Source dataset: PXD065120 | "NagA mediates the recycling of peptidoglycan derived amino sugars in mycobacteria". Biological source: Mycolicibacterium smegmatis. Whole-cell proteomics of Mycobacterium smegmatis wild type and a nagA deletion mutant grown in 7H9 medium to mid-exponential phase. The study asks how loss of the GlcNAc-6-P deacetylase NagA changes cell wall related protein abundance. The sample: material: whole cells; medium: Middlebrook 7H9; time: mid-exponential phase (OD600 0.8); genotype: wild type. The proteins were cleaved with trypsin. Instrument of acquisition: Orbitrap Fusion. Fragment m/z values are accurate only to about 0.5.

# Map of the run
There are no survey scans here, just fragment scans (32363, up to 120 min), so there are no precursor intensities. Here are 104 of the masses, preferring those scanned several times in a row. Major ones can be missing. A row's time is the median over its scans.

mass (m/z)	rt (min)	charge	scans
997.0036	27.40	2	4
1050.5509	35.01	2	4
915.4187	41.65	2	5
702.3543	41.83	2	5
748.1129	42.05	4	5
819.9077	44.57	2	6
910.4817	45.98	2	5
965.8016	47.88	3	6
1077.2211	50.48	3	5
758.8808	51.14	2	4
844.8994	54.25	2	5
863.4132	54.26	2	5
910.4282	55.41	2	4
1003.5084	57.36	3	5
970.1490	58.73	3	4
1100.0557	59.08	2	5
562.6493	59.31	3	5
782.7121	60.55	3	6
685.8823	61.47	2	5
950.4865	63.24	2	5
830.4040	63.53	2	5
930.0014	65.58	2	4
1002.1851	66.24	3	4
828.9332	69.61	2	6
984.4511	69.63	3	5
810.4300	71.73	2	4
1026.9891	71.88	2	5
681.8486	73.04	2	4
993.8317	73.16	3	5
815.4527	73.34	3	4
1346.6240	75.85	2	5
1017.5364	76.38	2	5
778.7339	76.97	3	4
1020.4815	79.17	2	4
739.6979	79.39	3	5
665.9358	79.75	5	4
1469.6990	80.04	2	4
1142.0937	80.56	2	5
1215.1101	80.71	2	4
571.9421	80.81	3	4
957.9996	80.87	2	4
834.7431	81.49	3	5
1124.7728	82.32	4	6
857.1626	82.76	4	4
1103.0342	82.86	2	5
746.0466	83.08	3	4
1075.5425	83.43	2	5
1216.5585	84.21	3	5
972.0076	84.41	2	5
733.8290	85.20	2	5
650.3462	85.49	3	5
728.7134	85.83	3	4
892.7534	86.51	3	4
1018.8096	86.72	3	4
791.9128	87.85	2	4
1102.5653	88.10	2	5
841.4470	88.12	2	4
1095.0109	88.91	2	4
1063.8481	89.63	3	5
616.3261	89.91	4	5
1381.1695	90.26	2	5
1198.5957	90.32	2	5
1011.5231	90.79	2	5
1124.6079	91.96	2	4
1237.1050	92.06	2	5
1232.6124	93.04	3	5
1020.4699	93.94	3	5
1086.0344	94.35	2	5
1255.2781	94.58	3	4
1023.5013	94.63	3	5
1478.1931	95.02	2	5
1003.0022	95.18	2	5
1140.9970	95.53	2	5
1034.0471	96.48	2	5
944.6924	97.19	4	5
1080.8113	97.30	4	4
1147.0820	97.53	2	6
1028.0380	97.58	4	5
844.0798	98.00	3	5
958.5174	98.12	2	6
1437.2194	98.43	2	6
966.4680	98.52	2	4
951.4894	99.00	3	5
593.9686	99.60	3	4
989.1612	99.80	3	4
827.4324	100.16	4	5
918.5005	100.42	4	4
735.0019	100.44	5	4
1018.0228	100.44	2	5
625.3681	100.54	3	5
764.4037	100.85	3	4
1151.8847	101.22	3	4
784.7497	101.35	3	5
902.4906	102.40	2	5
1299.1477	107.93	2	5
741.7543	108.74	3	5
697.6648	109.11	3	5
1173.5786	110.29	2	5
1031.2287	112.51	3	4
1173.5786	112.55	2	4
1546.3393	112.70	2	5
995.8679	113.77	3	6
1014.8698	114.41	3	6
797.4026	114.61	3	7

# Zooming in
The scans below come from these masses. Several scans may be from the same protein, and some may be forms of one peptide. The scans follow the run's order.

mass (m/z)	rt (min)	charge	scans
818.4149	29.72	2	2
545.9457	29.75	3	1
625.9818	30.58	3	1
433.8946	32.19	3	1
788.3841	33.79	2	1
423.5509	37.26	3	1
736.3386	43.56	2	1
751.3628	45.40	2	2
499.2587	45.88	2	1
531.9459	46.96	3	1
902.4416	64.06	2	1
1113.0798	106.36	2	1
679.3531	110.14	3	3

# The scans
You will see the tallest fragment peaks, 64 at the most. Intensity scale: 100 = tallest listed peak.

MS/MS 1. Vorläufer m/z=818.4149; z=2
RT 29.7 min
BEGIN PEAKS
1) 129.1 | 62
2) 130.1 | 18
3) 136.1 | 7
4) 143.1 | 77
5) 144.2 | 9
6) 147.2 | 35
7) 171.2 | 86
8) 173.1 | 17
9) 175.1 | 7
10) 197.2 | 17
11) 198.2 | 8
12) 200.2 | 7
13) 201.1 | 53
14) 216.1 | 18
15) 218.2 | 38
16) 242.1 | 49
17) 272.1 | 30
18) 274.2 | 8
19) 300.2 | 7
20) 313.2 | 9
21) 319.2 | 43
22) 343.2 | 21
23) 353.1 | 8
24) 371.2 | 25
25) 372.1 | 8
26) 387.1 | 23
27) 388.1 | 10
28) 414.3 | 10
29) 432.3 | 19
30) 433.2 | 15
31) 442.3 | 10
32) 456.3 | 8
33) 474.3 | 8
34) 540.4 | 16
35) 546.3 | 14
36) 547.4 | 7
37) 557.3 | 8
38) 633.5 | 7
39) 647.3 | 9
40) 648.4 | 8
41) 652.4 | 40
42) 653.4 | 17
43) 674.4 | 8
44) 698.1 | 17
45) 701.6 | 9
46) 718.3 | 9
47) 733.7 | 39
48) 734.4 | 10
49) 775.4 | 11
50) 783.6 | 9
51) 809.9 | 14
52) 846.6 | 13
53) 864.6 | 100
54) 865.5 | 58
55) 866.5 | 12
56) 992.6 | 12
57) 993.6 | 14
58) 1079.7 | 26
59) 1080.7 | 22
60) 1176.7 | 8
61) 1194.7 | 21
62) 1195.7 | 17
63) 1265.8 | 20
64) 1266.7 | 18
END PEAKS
Peptide: AVAEADSKPDGYLTAK (prob. 99%)
Protein: Methylmalonyl-CoA mutase small subunit (mutA, A0QX35)
Peak assignments: y_1-H2O 129.1 | Y immonium 136.1 | a_2 143.1 | y_1 147.2 | b_2 171.2 | y_2-H2O 200.2 | y_2 218.2 | b_3 242.1 | y_3 319.2 | a_4 343.2 | b_4-H2O 353.1 | b_4 371.2 | b_4 isotope 372.1 | a_5 or y_4-H2O 414.3 | y_4 432.3 | b_5 442.3 | y_10++ 540.4 | b_6 557.3 | y_12++ 633.5 | y_6 652.4 | y_6 isotope 653.4 | y_13++ 698.1 | y_14++ 733.7 | y_8-H2O 846.6 | y_8 864.6 | y_8 isotope 865.5 | y_9 992.6 | y_10 1079.7 | y_10 isotope 1080.7 | y_11-H2O 1176.7 | y_11 1194.7 | y_11 isotope 1195.7 | y_12 1265.8 | y_12 isotope 1266.7

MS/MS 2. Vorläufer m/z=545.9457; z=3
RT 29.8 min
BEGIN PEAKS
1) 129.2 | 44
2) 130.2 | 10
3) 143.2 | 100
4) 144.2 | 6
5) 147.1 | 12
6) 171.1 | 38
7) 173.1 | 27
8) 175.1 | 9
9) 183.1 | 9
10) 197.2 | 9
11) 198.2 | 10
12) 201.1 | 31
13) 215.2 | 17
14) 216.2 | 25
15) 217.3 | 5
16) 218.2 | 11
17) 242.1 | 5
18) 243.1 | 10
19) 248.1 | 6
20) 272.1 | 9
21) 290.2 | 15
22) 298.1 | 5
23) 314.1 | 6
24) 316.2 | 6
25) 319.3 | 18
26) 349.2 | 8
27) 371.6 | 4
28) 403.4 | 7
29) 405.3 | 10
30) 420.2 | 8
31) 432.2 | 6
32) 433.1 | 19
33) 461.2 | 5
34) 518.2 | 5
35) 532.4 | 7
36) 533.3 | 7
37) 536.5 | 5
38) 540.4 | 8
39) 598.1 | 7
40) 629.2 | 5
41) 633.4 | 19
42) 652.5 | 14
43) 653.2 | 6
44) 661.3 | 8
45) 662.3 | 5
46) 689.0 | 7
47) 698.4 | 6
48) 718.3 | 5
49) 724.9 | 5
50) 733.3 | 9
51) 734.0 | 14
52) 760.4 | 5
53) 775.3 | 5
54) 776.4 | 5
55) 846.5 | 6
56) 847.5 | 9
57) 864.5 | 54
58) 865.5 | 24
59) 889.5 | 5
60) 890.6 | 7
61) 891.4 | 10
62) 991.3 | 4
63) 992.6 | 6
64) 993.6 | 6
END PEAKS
Same neutral mass as scan 1, in a different charge state and at about the same time. Recurring here: scan 1's y_1, y_2, y_3, y_6, y_8, y_9, y_12++ and y_14++.
Peptide: AVAEADSKPDGYLTAK (prob. 99%)
Protein: Methylmalonyl-CoA mutase small subunit (mutA, A0QX35)
Peak assignments: y_1-H2O 129.2 | a_2 143.2 | y_1 147.1 | b_2 171.1 | y_2-NH3 201.1 | y_2 218.2 | b_3 242.1 | y_3 319.3 | y_8++ 433.1 | y_11++ 598.1 | y_12++ 633.4 | y_6 652.5 | y_14++ 733.3 | y_8-H2O 846.5 | y_8-NH3 847.5 | y_8 864.5 | y_8 isotope 865.5 | y_9 992.6

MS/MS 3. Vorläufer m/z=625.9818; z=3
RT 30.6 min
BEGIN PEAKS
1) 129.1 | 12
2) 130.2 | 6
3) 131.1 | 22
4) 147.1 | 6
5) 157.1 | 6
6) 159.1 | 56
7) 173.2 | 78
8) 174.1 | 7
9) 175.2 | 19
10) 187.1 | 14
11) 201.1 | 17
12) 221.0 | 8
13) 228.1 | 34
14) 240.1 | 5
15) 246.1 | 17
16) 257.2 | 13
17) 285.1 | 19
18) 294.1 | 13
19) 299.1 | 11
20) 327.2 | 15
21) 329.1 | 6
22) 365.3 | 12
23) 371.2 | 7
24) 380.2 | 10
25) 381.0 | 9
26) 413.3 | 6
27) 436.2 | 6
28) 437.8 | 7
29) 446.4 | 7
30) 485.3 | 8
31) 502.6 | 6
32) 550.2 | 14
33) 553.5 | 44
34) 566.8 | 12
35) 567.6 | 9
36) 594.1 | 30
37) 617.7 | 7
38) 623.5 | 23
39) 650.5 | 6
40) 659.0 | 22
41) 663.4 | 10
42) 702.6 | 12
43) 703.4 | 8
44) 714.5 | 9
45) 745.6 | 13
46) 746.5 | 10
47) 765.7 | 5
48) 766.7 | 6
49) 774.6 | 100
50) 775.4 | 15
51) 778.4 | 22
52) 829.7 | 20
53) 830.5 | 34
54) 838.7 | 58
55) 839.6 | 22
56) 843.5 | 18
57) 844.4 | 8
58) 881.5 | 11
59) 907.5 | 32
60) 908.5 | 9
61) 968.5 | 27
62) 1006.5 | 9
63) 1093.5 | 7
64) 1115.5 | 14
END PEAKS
Peptide: SLQGSSAIEEDRNKWR (prob. 99%)
Protein: Methylmalonyl-CoA mutase small subunit (mutA, A0QX35)
Peak assignments: y_1-H2O 157.1 | W immonium 159.1 | a_2 173.2 | y_1 175.2 | b_2 201.1 | b_3 329.1 | y_5++ 380.2 | y_7++ 502.6 | y_8++ 566.8 | y_9++ 623.5 | y_10++ 659.0 | y_11++ 702.6 | y_13++ 774.6 | y_14++ 838.7 | y_8-NH3 1115.5

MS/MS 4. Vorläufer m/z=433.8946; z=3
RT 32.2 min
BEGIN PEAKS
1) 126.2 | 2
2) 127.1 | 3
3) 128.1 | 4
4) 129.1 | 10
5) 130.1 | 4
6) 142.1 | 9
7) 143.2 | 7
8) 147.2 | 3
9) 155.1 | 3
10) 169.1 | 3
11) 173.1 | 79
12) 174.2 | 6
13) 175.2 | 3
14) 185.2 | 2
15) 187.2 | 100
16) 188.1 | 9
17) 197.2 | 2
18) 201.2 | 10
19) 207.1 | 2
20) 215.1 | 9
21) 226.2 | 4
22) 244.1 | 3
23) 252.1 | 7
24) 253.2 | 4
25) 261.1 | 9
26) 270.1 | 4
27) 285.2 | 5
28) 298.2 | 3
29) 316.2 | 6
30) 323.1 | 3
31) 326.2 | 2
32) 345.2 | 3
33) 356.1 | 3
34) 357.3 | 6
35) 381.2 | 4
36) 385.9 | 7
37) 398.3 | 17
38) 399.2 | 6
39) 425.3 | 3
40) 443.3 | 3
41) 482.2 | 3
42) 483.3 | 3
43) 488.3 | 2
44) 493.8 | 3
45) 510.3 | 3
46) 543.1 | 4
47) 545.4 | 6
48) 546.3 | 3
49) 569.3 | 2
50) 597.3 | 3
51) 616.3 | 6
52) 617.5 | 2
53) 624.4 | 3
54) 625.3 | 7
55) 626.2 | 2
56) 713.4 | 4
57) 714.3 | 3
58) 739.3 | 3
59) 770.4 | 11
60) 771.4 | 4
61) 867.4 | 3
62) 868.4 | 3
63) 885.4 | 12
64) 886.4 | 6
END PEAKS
Peptide: TITVDGPAFHNK (prob. 99%)
Protein: Methylmalonyl-CoA mutase small subunit (mutA, A0QX35)
Peak assignments: y_1-H2O 129.1 | y_1 147.2 | a_2 187.2 | b_2-H2O 197.2 | b_2 215.1 | y_2-NH3 244.1 | y_2 261.1 | b_3-H2O 298.2 | b_3 316.2 | y_6++ 357.3 | y_3-NH3 381.2 | y_7++ 385.9 | y_3 398.3 | y_3 isotope 399.2 | y_4 545.4 | b_6-H2O 569.3 | y_5 616.3 | y_5 isotope 617.5 | y_6 713.4 | y_7 770.4 | y_7 isotope 771.4 | y_8 885.4 | y_8 isotope 886.4

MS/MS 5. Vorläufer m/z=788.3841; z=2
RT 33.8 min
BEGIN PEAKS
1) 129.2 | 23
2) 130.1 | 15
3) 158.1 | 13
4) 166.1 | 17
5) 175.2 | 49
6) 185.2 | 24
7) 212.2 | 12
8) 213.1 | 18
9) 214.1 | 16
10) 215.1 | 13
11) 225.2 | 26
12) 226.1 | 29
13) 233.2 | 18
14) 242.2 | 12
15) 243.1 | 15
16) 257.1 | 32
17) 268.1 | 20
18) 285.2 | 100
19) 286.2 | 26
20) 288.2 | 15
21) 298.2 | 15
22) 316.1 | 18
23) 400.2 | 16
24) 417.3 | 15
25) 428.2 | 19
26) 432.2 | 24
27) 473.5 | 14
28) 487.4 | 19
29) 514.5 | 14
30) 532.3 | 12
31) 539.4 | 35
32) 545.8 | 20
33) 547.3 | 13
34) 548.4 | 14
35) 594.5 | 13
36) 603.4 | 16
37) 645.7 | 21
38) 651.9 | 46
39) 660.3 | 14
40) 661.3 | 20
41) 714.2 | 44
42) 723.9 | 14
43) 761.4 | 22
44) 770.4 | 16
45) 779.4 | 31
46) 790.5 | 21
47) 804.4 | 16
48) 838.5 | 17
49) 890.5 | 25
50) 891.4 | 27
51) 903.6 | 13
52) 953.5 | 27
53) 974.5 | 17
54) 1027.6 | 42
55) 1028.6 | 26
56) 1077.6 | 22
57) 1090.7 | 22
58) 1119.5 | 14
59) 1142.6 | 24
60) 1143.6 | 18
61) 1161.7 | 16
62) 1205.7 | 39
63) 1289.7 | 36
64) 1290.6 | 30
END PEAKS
Peptide: [Acetyl]-SLQGSSAIEEDRNK (prob. 99%)
Protein: Methylmalonyl-CoA mutase small subunit (mutA, A0QX35)
Peak assignments: y_1-H2O 129.2 | b_2-H2O 225.2 | b_2 243.1 | a_4 or y_3-NH3 400.2 | y_3 417.3 | b_4 428.2 | y_4 532.3 | y_11++ 603.4 | y_5 661.3 | y_13++ 723.9 | precursor-H2O++ 779.4 | y_6 790.5 | y_7 903.6 | y_8 974.5 | b_10-NH3 1027.6 | b_10-NH3 isotope 1028.6 | b_11-NH3 1142.6 | b_11-NH3 isotope 1143.6 | y_11 1205.7

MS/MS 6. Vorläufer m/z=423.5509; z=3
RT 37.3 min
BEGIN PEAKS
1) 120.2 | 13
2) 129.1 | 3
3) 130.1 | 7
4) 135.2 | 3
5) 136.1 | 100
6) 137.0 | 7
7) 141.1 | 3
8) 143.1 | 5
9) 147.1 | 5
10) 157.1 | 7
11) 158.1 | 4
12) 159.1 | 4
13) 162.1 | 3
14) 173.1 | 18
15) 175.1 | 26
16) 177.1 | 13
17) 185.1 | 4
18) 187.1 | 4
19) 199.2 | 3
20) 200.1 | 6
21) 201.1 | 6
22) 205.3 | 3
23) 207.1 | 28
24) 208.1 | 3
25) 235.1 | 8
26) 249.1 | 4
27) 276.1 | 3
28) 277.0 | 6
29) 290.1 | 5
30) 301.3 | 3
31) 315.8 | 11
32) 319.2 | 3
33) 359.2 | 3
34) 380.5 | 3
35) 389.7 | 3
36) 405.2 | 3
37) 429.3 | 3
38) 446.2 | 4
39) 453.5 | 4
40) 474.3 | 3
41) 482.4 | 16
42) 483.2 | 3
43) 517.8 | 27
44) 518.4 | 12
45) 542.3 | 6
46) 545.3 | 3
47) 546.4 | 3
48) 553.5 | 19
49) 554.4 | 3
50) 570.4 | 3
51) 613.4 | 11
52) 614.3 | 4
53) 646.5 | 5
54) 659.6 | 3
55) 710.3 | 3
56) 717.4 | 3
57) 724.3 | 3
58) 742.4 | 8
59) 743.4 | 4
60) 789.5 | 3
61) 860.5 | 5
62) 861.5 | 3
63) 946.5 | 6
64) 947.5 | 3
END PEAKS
Peptide: YAAGFEALRDR (prob. 99%)
Protein: Methylmalonyl-CoA mutase small subunit (mutA, A0QX35)
Peak assignments: F immonium 120.2 | Y immonium 136.1 | y_1 175.1 | a_2 207.1 | b_2 235.1 | y_2 290.1 | y_5++ 315.8 | y_6++ 380.5 | y_3 446.2 | y_8++ 482.4 | y_9++ 517.8 | y_10++ 553.5 | y_5-NH3 613.4 | y_5-NH3 isotope 614.3 | b_7 710.3

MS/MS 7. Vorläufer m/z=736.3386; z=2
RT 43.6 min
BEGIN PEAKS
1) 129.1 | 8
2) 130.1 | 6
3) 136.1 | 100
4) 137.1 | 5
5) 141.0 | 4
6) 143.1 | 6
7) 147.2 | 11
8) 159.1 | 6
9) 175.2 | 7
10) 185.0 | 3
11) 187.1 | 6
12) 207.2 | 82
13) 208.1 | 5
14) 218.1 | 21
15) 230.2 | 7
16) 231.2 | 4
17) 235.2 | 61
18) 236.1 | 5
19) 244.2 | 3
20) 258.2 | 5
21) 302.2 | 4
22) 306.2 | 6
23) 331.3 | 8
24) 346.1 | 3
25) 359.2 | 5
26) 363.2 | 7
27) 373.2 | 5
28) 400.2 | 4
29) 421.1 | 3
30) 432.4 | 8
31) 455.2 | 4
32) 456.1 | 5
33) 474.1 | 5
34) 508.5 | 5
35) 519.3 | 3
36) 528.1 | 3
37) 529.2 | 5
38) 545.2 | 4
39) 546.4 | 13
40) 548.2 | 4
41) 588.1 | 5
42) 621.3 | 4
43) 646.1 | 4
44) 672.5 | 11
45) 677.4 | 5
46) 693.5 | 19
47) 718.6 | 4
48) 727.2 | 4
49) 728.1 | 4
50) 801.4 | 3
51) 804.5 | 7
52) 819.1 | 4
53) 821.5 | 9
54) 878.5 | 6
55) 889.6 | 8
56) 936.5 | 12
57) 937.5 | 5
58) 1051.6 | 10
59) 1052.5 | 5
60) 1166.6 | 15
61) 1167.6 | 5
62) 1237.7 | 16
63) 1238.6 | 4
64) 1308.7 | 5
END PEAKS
Peptide: YAADDDQFNTIAK (prob. 99%)
Protein: Methylmalonyl-CoA mutase small subunit (mutA, A0QX35)
Peak assignments: y_1-H2O 129.1 | y_1 147.2 | a_2 207.2 | y_2 218.1 | b_2 235.2 | b_3 306.2 | y_3 331.3 | b_4 421.1 | y_4 432.4 | y_5 546.4 | y_6 693.5 | y_7-NH3 804.5 | y_7 821.5 | y_8 936.5 | y_8 isotope 937.5 | y_9 1051.6 | y_9 isotope 1052.5 | y_10 1166.6 | y_10 isotope 1167.6 | y_11 1237.7 | y_11 isotope 1238.6

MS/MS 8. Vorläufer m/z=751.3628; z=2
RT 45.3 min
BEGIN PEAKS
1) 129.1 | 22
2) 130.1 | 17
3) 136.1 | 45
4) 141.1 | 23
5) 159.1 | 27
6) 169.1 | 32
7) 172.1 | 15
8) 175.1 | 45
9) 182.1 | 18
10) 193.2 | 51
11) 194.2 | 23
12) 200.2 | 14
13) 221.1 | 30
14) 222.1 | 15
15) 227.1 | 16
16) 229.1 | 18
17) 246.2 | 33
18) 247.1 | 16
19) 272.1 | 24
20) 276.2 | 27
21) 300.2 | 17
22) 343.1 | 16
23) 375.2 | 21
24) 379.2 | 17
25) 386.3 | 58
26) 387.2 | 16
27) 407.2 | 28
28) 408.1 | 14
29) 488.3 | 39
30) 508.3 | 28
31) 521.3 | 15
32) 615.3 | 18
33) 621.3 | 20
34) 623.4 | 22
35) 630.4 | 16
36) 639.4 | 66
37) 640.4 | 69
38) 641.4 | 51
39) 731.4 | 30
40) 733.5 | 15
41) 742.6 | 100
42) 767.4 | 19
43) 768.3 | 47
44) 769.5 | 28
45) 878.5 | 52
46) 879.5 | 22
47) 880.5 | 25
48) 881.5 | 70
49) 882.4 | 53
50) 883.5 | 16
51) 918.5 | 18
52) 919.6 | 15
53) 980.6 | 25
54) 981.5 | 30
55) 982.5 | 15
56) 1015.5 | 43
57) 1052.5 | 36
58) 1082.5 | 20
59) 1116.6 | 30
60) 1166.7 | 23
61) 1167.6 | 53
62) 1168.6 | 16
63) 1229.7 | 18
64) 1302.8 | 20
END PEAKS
Peptide: QAWTHFQDIEAR (prob. 99%)
Protein: Methylmalonyl-CoA mutase small subunit (mutA, A0QX35)
Peak assignments: W immonium 159.1 | a_2 172.1 | y_1 175.1 | b_2-H2O 182.1 | b_2 200.2 | y_2-NH3 229.1 | y_2 246.2 | y_3 375.2 | b_3 386.3 | b_3 isotope 387.2 | y_4 488.3 | y_8++ 508.3 | y_6 731.4 | precursor-H2O++ 742.6 | y_7 878.5 | y_7 isotope 879.5 | b_7-H2O 881.5 | y_8 1015.5 | y_9 1116.6 | y_10 1302.8

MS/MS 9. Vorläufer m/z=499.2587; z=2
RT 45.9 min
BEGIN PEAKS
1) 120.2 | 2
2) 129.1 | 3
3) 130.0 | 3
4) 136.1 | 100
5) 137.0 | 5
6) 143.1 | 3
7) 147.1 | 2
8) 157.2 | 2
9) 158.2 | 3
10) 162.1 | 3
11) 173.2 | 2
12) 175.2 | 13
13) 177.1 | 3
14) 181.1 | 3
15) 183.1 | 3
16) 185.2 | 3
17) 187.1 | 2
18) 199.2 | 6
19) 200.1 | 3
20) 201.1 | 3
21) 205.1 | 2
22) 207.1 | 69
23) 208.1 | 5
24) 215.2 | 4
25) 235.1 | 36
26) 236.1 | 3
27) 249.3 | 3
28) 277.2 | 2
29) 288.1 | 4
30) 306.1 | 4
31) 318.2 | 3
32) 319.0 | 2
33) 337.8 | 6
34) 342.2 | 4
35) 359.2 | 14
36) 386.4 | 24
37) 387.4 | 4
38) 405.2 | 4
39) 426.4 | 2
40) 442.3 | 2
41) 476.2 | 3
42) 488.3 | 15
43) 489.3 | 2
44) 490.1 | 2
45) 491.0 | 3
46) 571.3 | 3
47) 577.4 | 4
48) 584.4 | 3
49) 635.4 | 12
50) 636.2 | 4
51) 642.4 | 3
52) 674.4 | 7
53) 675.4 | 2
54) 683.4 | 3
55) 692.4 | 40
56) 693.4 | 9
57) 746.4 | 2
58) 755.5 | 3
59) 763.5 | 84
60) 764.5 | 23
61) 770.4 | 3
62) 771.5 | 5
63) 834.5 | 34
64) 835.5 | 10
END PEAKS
Peptide: YAAGFEALR (prob. 99%)
Protein: Methylmalonyl-CoA mutase small subunit (mutA, A0QX35)
Peak assignments: F immonium 120.2 | y_1-H2O 157.2 | y_1-NH3 158.2 | y_1 175.2 | a_2 207.1 | b_2 235.1 | b_3 306.1 | y_3-NH3 342.2 | y_3 359.2 | y_4 488.3 | y_4 isotope 489.3 | y_5 635.4 | y_5 isotope 636.2 | y_6-H2O 674.4 | y_6 692.4 | y_6 isotope 693.4 | y_7-NH3 746.4 | y_7 763.5 | y_7 isotope 764.5 | y_8 834.5 | y_8 isotope 835.5

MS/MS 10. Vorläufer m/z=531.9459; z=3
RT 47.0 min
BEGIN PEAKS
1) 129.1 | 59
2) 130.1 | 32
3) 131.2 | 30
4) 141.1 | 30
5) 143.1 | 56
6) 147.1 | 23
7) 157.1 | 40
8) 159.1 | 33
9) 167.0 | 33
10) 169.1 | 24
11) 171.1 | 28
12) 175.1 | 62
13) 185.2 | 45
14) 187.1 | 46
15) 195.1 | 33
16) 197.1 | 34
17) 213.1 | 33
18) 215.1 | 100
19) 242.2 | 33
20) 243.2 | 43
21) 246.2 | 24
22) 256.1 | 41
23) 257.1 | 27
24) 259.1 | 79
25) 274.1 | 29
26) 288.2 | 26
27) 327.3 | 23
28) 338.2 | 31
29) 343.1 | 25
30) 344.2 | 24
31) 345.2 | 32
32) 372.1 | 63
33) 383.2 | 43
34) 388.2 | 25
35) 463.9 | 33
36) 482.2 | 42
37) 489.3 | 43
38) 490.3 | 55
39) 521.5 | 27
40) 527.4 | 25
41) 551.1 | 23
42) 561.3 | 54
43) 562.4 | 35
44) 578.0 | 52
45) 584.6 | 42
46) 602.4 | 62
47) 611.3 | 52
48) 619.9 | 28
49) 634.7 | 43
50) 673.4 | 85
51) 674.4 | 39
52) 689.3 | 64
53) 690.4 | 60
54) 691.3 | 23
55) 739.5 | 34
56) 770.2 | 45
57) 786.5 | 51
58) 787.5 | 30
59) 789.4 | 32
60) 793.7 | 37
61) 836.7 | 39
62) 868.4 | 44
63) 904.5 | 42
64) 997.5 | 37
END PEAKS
Peptide: EILAGIEEQEVHAR (prob. 99%)
Protein: Propanediol utilization: dehydratase, medium subunit (MSMEG_1548, A0QSP2)
Peak assignments: y_1-H2O 157.1 | y_1 175.1 | a_2 215.1 | b_2 243.2 | y_2 246.2 | b_3-H2O 338.2 | y_3 383.2 | y_4 482.2 | y_10++ 584.6 | y_5 611.3 | y_11++ 619.9 | y_6 739.5 | y_7 868.4 | y_8 997.5

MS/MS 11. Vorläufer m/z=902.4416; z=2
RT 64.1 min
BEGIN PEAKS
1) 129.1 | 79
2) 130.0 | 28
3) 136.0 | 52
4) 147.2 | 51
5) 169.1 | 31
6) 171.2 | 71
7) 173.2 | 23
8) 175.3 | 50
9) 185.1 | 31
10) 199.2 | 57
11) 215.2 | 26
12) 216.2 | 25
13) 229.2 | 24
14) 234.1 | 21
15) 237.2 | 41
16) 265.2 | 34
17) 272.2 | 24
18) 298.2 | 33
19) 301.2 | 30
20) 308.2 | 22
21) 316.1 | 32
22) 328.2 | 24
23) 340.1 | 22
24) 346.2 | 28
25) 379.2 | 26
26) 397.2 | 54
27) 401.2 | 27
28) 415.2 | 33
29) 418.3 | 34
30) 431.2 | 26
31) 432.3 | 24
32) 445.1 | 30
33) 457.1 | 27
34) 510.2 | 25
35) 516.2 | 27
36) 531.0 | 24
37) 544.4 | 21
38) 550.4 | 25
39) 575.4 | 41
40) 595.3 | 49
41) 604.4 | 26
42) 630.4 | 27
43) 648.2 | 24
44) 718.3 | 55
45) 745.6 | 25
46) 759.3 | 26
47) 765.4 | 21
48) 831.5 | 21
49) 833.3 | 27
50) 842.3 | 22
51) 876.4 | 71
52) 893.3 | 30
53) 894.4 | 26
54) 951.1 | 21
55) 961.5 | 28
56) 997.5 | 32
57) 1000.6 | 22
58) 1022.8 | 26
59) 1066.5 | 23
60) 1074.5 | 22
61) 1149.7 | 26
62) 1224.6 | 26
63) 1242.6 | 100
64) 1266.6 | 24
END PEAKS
Peptide: VVESFPALGADGGADGDVK (prob. 99%)
Protein: Methylmalonyl-CoA mutase small subunit (mutA, A0QX35)
Peak assignments: y_1-H2O 129.1 | y_1 147.2 | a_2 171.2 | b_2 199.2 | y_2-NH3 229.2 | b_3 328.2 | b_4-H2O 397.2 | y_4-NH3 401.2 | b_4 415.2 | y_4 418.3 | y_5-NH3 516.2 | b_5-H2O 544.4 | y_6 604.4 | y_8 718.3 | y_9 833.3 | precursor-H2O++ 893.3 | y_11 961.5 | y_12 1074.5 | y_14-H2O 1224.6 | y_14 1242.6

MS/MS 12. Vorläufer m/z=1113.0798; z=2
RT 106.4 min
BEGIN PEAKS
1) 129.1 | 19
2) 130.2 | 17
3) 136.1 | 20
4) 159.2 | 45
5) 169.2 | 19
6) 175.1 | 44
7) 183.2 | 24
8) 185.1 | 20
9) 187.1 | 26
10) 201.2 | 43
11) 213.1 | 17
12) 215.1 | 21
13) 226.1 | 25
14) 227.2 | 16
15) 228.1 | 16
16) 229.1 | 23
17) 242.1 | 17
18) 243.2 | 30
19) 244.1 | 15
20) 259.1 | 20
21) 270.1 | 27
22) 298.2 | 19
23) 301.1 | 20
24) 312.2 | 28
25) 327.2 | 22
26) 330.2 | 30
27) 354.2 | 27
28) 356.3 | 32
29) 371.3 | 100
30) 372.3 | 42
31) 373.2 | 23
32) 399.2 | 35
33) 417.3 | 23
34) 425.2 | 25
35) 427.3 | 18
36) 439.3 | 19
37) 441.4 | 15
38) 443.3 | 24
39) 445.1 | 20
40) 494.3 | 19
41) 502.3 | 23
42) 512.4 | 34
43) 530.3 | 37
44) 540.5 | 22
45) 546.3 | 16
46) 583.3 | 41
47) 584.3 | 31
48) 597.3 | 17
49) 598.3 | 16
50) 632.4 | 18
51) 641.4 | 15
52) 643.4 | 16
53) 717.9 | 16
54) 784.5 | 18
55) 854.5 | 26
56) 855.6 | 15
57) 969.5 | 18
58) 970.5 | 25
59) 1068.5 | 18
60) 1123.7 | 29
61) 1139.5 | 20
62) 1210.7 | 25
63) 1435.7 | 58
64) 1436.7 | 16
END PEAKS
Peptide: LSSLELFPQSPLMTLETYR (prob. 98%)
Protein: Propanediol utilization: dehydratase, medium subunit (MSMEG_1548, A0QSP2)
Peak assignments: Y immonium 136.1 | y_1 175.1 | b_2-H2O 183.2 | b_2 201.2 | b_3-H2O 270.1 | y_3 439.3 | a_5 502.3 | b_5-H2O 512.4 | b_5 530.3 | b_6 643.4 | y_16++ 969.5 | y_9 1123.7 | y_10 1210.7 | y_12 1435.7 | y_12 isotope 1436.7

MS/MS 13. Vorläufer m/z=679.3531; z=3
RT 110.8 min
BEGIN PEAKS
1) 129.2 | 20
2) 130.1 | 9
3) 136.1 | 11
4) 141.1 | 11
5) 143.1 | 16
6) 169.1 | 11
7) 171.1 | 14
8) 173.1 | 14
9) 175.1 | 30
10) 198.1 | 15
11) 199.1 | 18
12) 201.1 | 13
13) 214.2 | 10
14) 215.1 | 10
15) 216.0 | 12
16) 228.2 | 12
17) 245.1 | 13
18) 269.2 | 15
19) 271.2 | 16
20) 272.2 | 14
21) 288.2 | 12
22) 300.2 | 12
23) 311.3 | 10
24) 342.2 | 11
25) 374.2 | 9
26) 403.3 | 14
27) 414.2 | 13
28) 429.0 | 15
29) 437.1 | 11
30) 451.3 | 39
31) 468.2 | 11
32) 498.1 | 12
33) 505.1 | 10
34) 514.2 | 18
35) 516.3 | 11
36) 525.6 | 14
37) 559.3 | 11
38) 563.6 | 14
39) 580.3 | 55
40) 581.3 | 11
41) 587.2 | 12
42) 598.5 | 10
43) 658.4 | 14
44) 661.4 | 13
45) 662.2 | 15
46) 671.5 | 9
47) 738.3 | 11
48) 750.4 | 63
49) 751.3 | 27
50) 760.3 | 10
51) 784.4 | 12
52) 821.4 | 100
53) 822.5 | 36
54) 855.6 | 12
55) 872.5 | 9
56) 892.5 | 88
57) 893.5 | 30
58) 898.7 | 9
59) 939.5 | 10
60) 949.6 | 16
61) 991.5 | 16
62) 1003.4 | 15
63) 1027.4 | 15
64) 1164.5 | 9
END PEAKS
Peptide: GASASWELAATVAAAVEYLR (prob. 99%)
Protein: Methylmalonyl-CoA mutase small subunit (mutA, A0QX35)
Peak assignments: b_2 129.2 | Y immonium 136.1 | y_1 175.1 | b_3-H2O 198.1 | b_3 216.0 | b_4-H2O 269.2 | y_2-NH3 271.2 | y_2 288.2 | b_5 374.2 | y_3 451.3 | b_11-H2O++ 514.2 | y_4 580.3 | y_4 isotope 581.3 | y_5-H2O 661.4 | y_6 750.4 | y_6 isotope 751.3 | b_8-H2O or b_17-H2O++ 784.4 | y_7 821.4 | y_7 isotope 822.5 | y_8 892.5 | y_8 isotope 893.5 | y_9 991.5 | b_11-H2O 1027.4

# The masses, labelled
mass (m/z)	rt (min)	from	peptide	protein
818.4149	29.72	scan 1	AVAEADSKPDGYLTAK	mutA
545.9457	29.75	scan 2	AVAEADSKPDGYLTAK	mutA
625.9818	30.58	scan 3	SLQGSSAIEEDRNKWR	mutA
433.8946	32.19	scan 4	TITVDGPAFHNK	mutA
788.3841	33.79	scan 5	[Acetyl]-SLQGSSAIEEDRNK	mutA
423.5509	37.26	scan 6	YAAGFEALRDR	mutA
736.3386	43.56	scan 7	YAADDDQFNTIAK	mutA
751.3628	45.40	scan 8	QAWTHFQDIEAR	mutA
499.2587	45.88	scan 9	YAAGFEALR	mutA
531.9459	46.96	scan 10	EILAGIEEQEVHAR	Propanediol utilization: dehydratase, medium subunit (A0QSP2)
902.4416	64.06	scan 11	VVESFPALGADGGADGDVK	mutA
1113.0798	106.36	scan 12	LSSLELFPQSPLMTLETYR	Propanediol utilization: dehydratase, medium subunit (A0QSP2)
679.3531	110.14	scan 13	GASASWELAATVAAAVEYLR	mutA

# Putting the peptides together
- Scans 1, 2, 3, 4, 5, 6, 7, 8, 9, 11 and 13: 10 peptides of Methylmalonyl-CoA mutase small subunit (mutA, A0QX35). These scans cover residues 2-17, 90-108, 224-255, 275-287, 409-420, 479-489 and 592-607 of its 623 residues.
- Scans 10 and 12: 2 peptides of Propanediol utilization: dehydratase, medium subunit (MSMEG_1548, A0QSP2). These scans cover residues 58-71 and 116-134 of its 200 residues.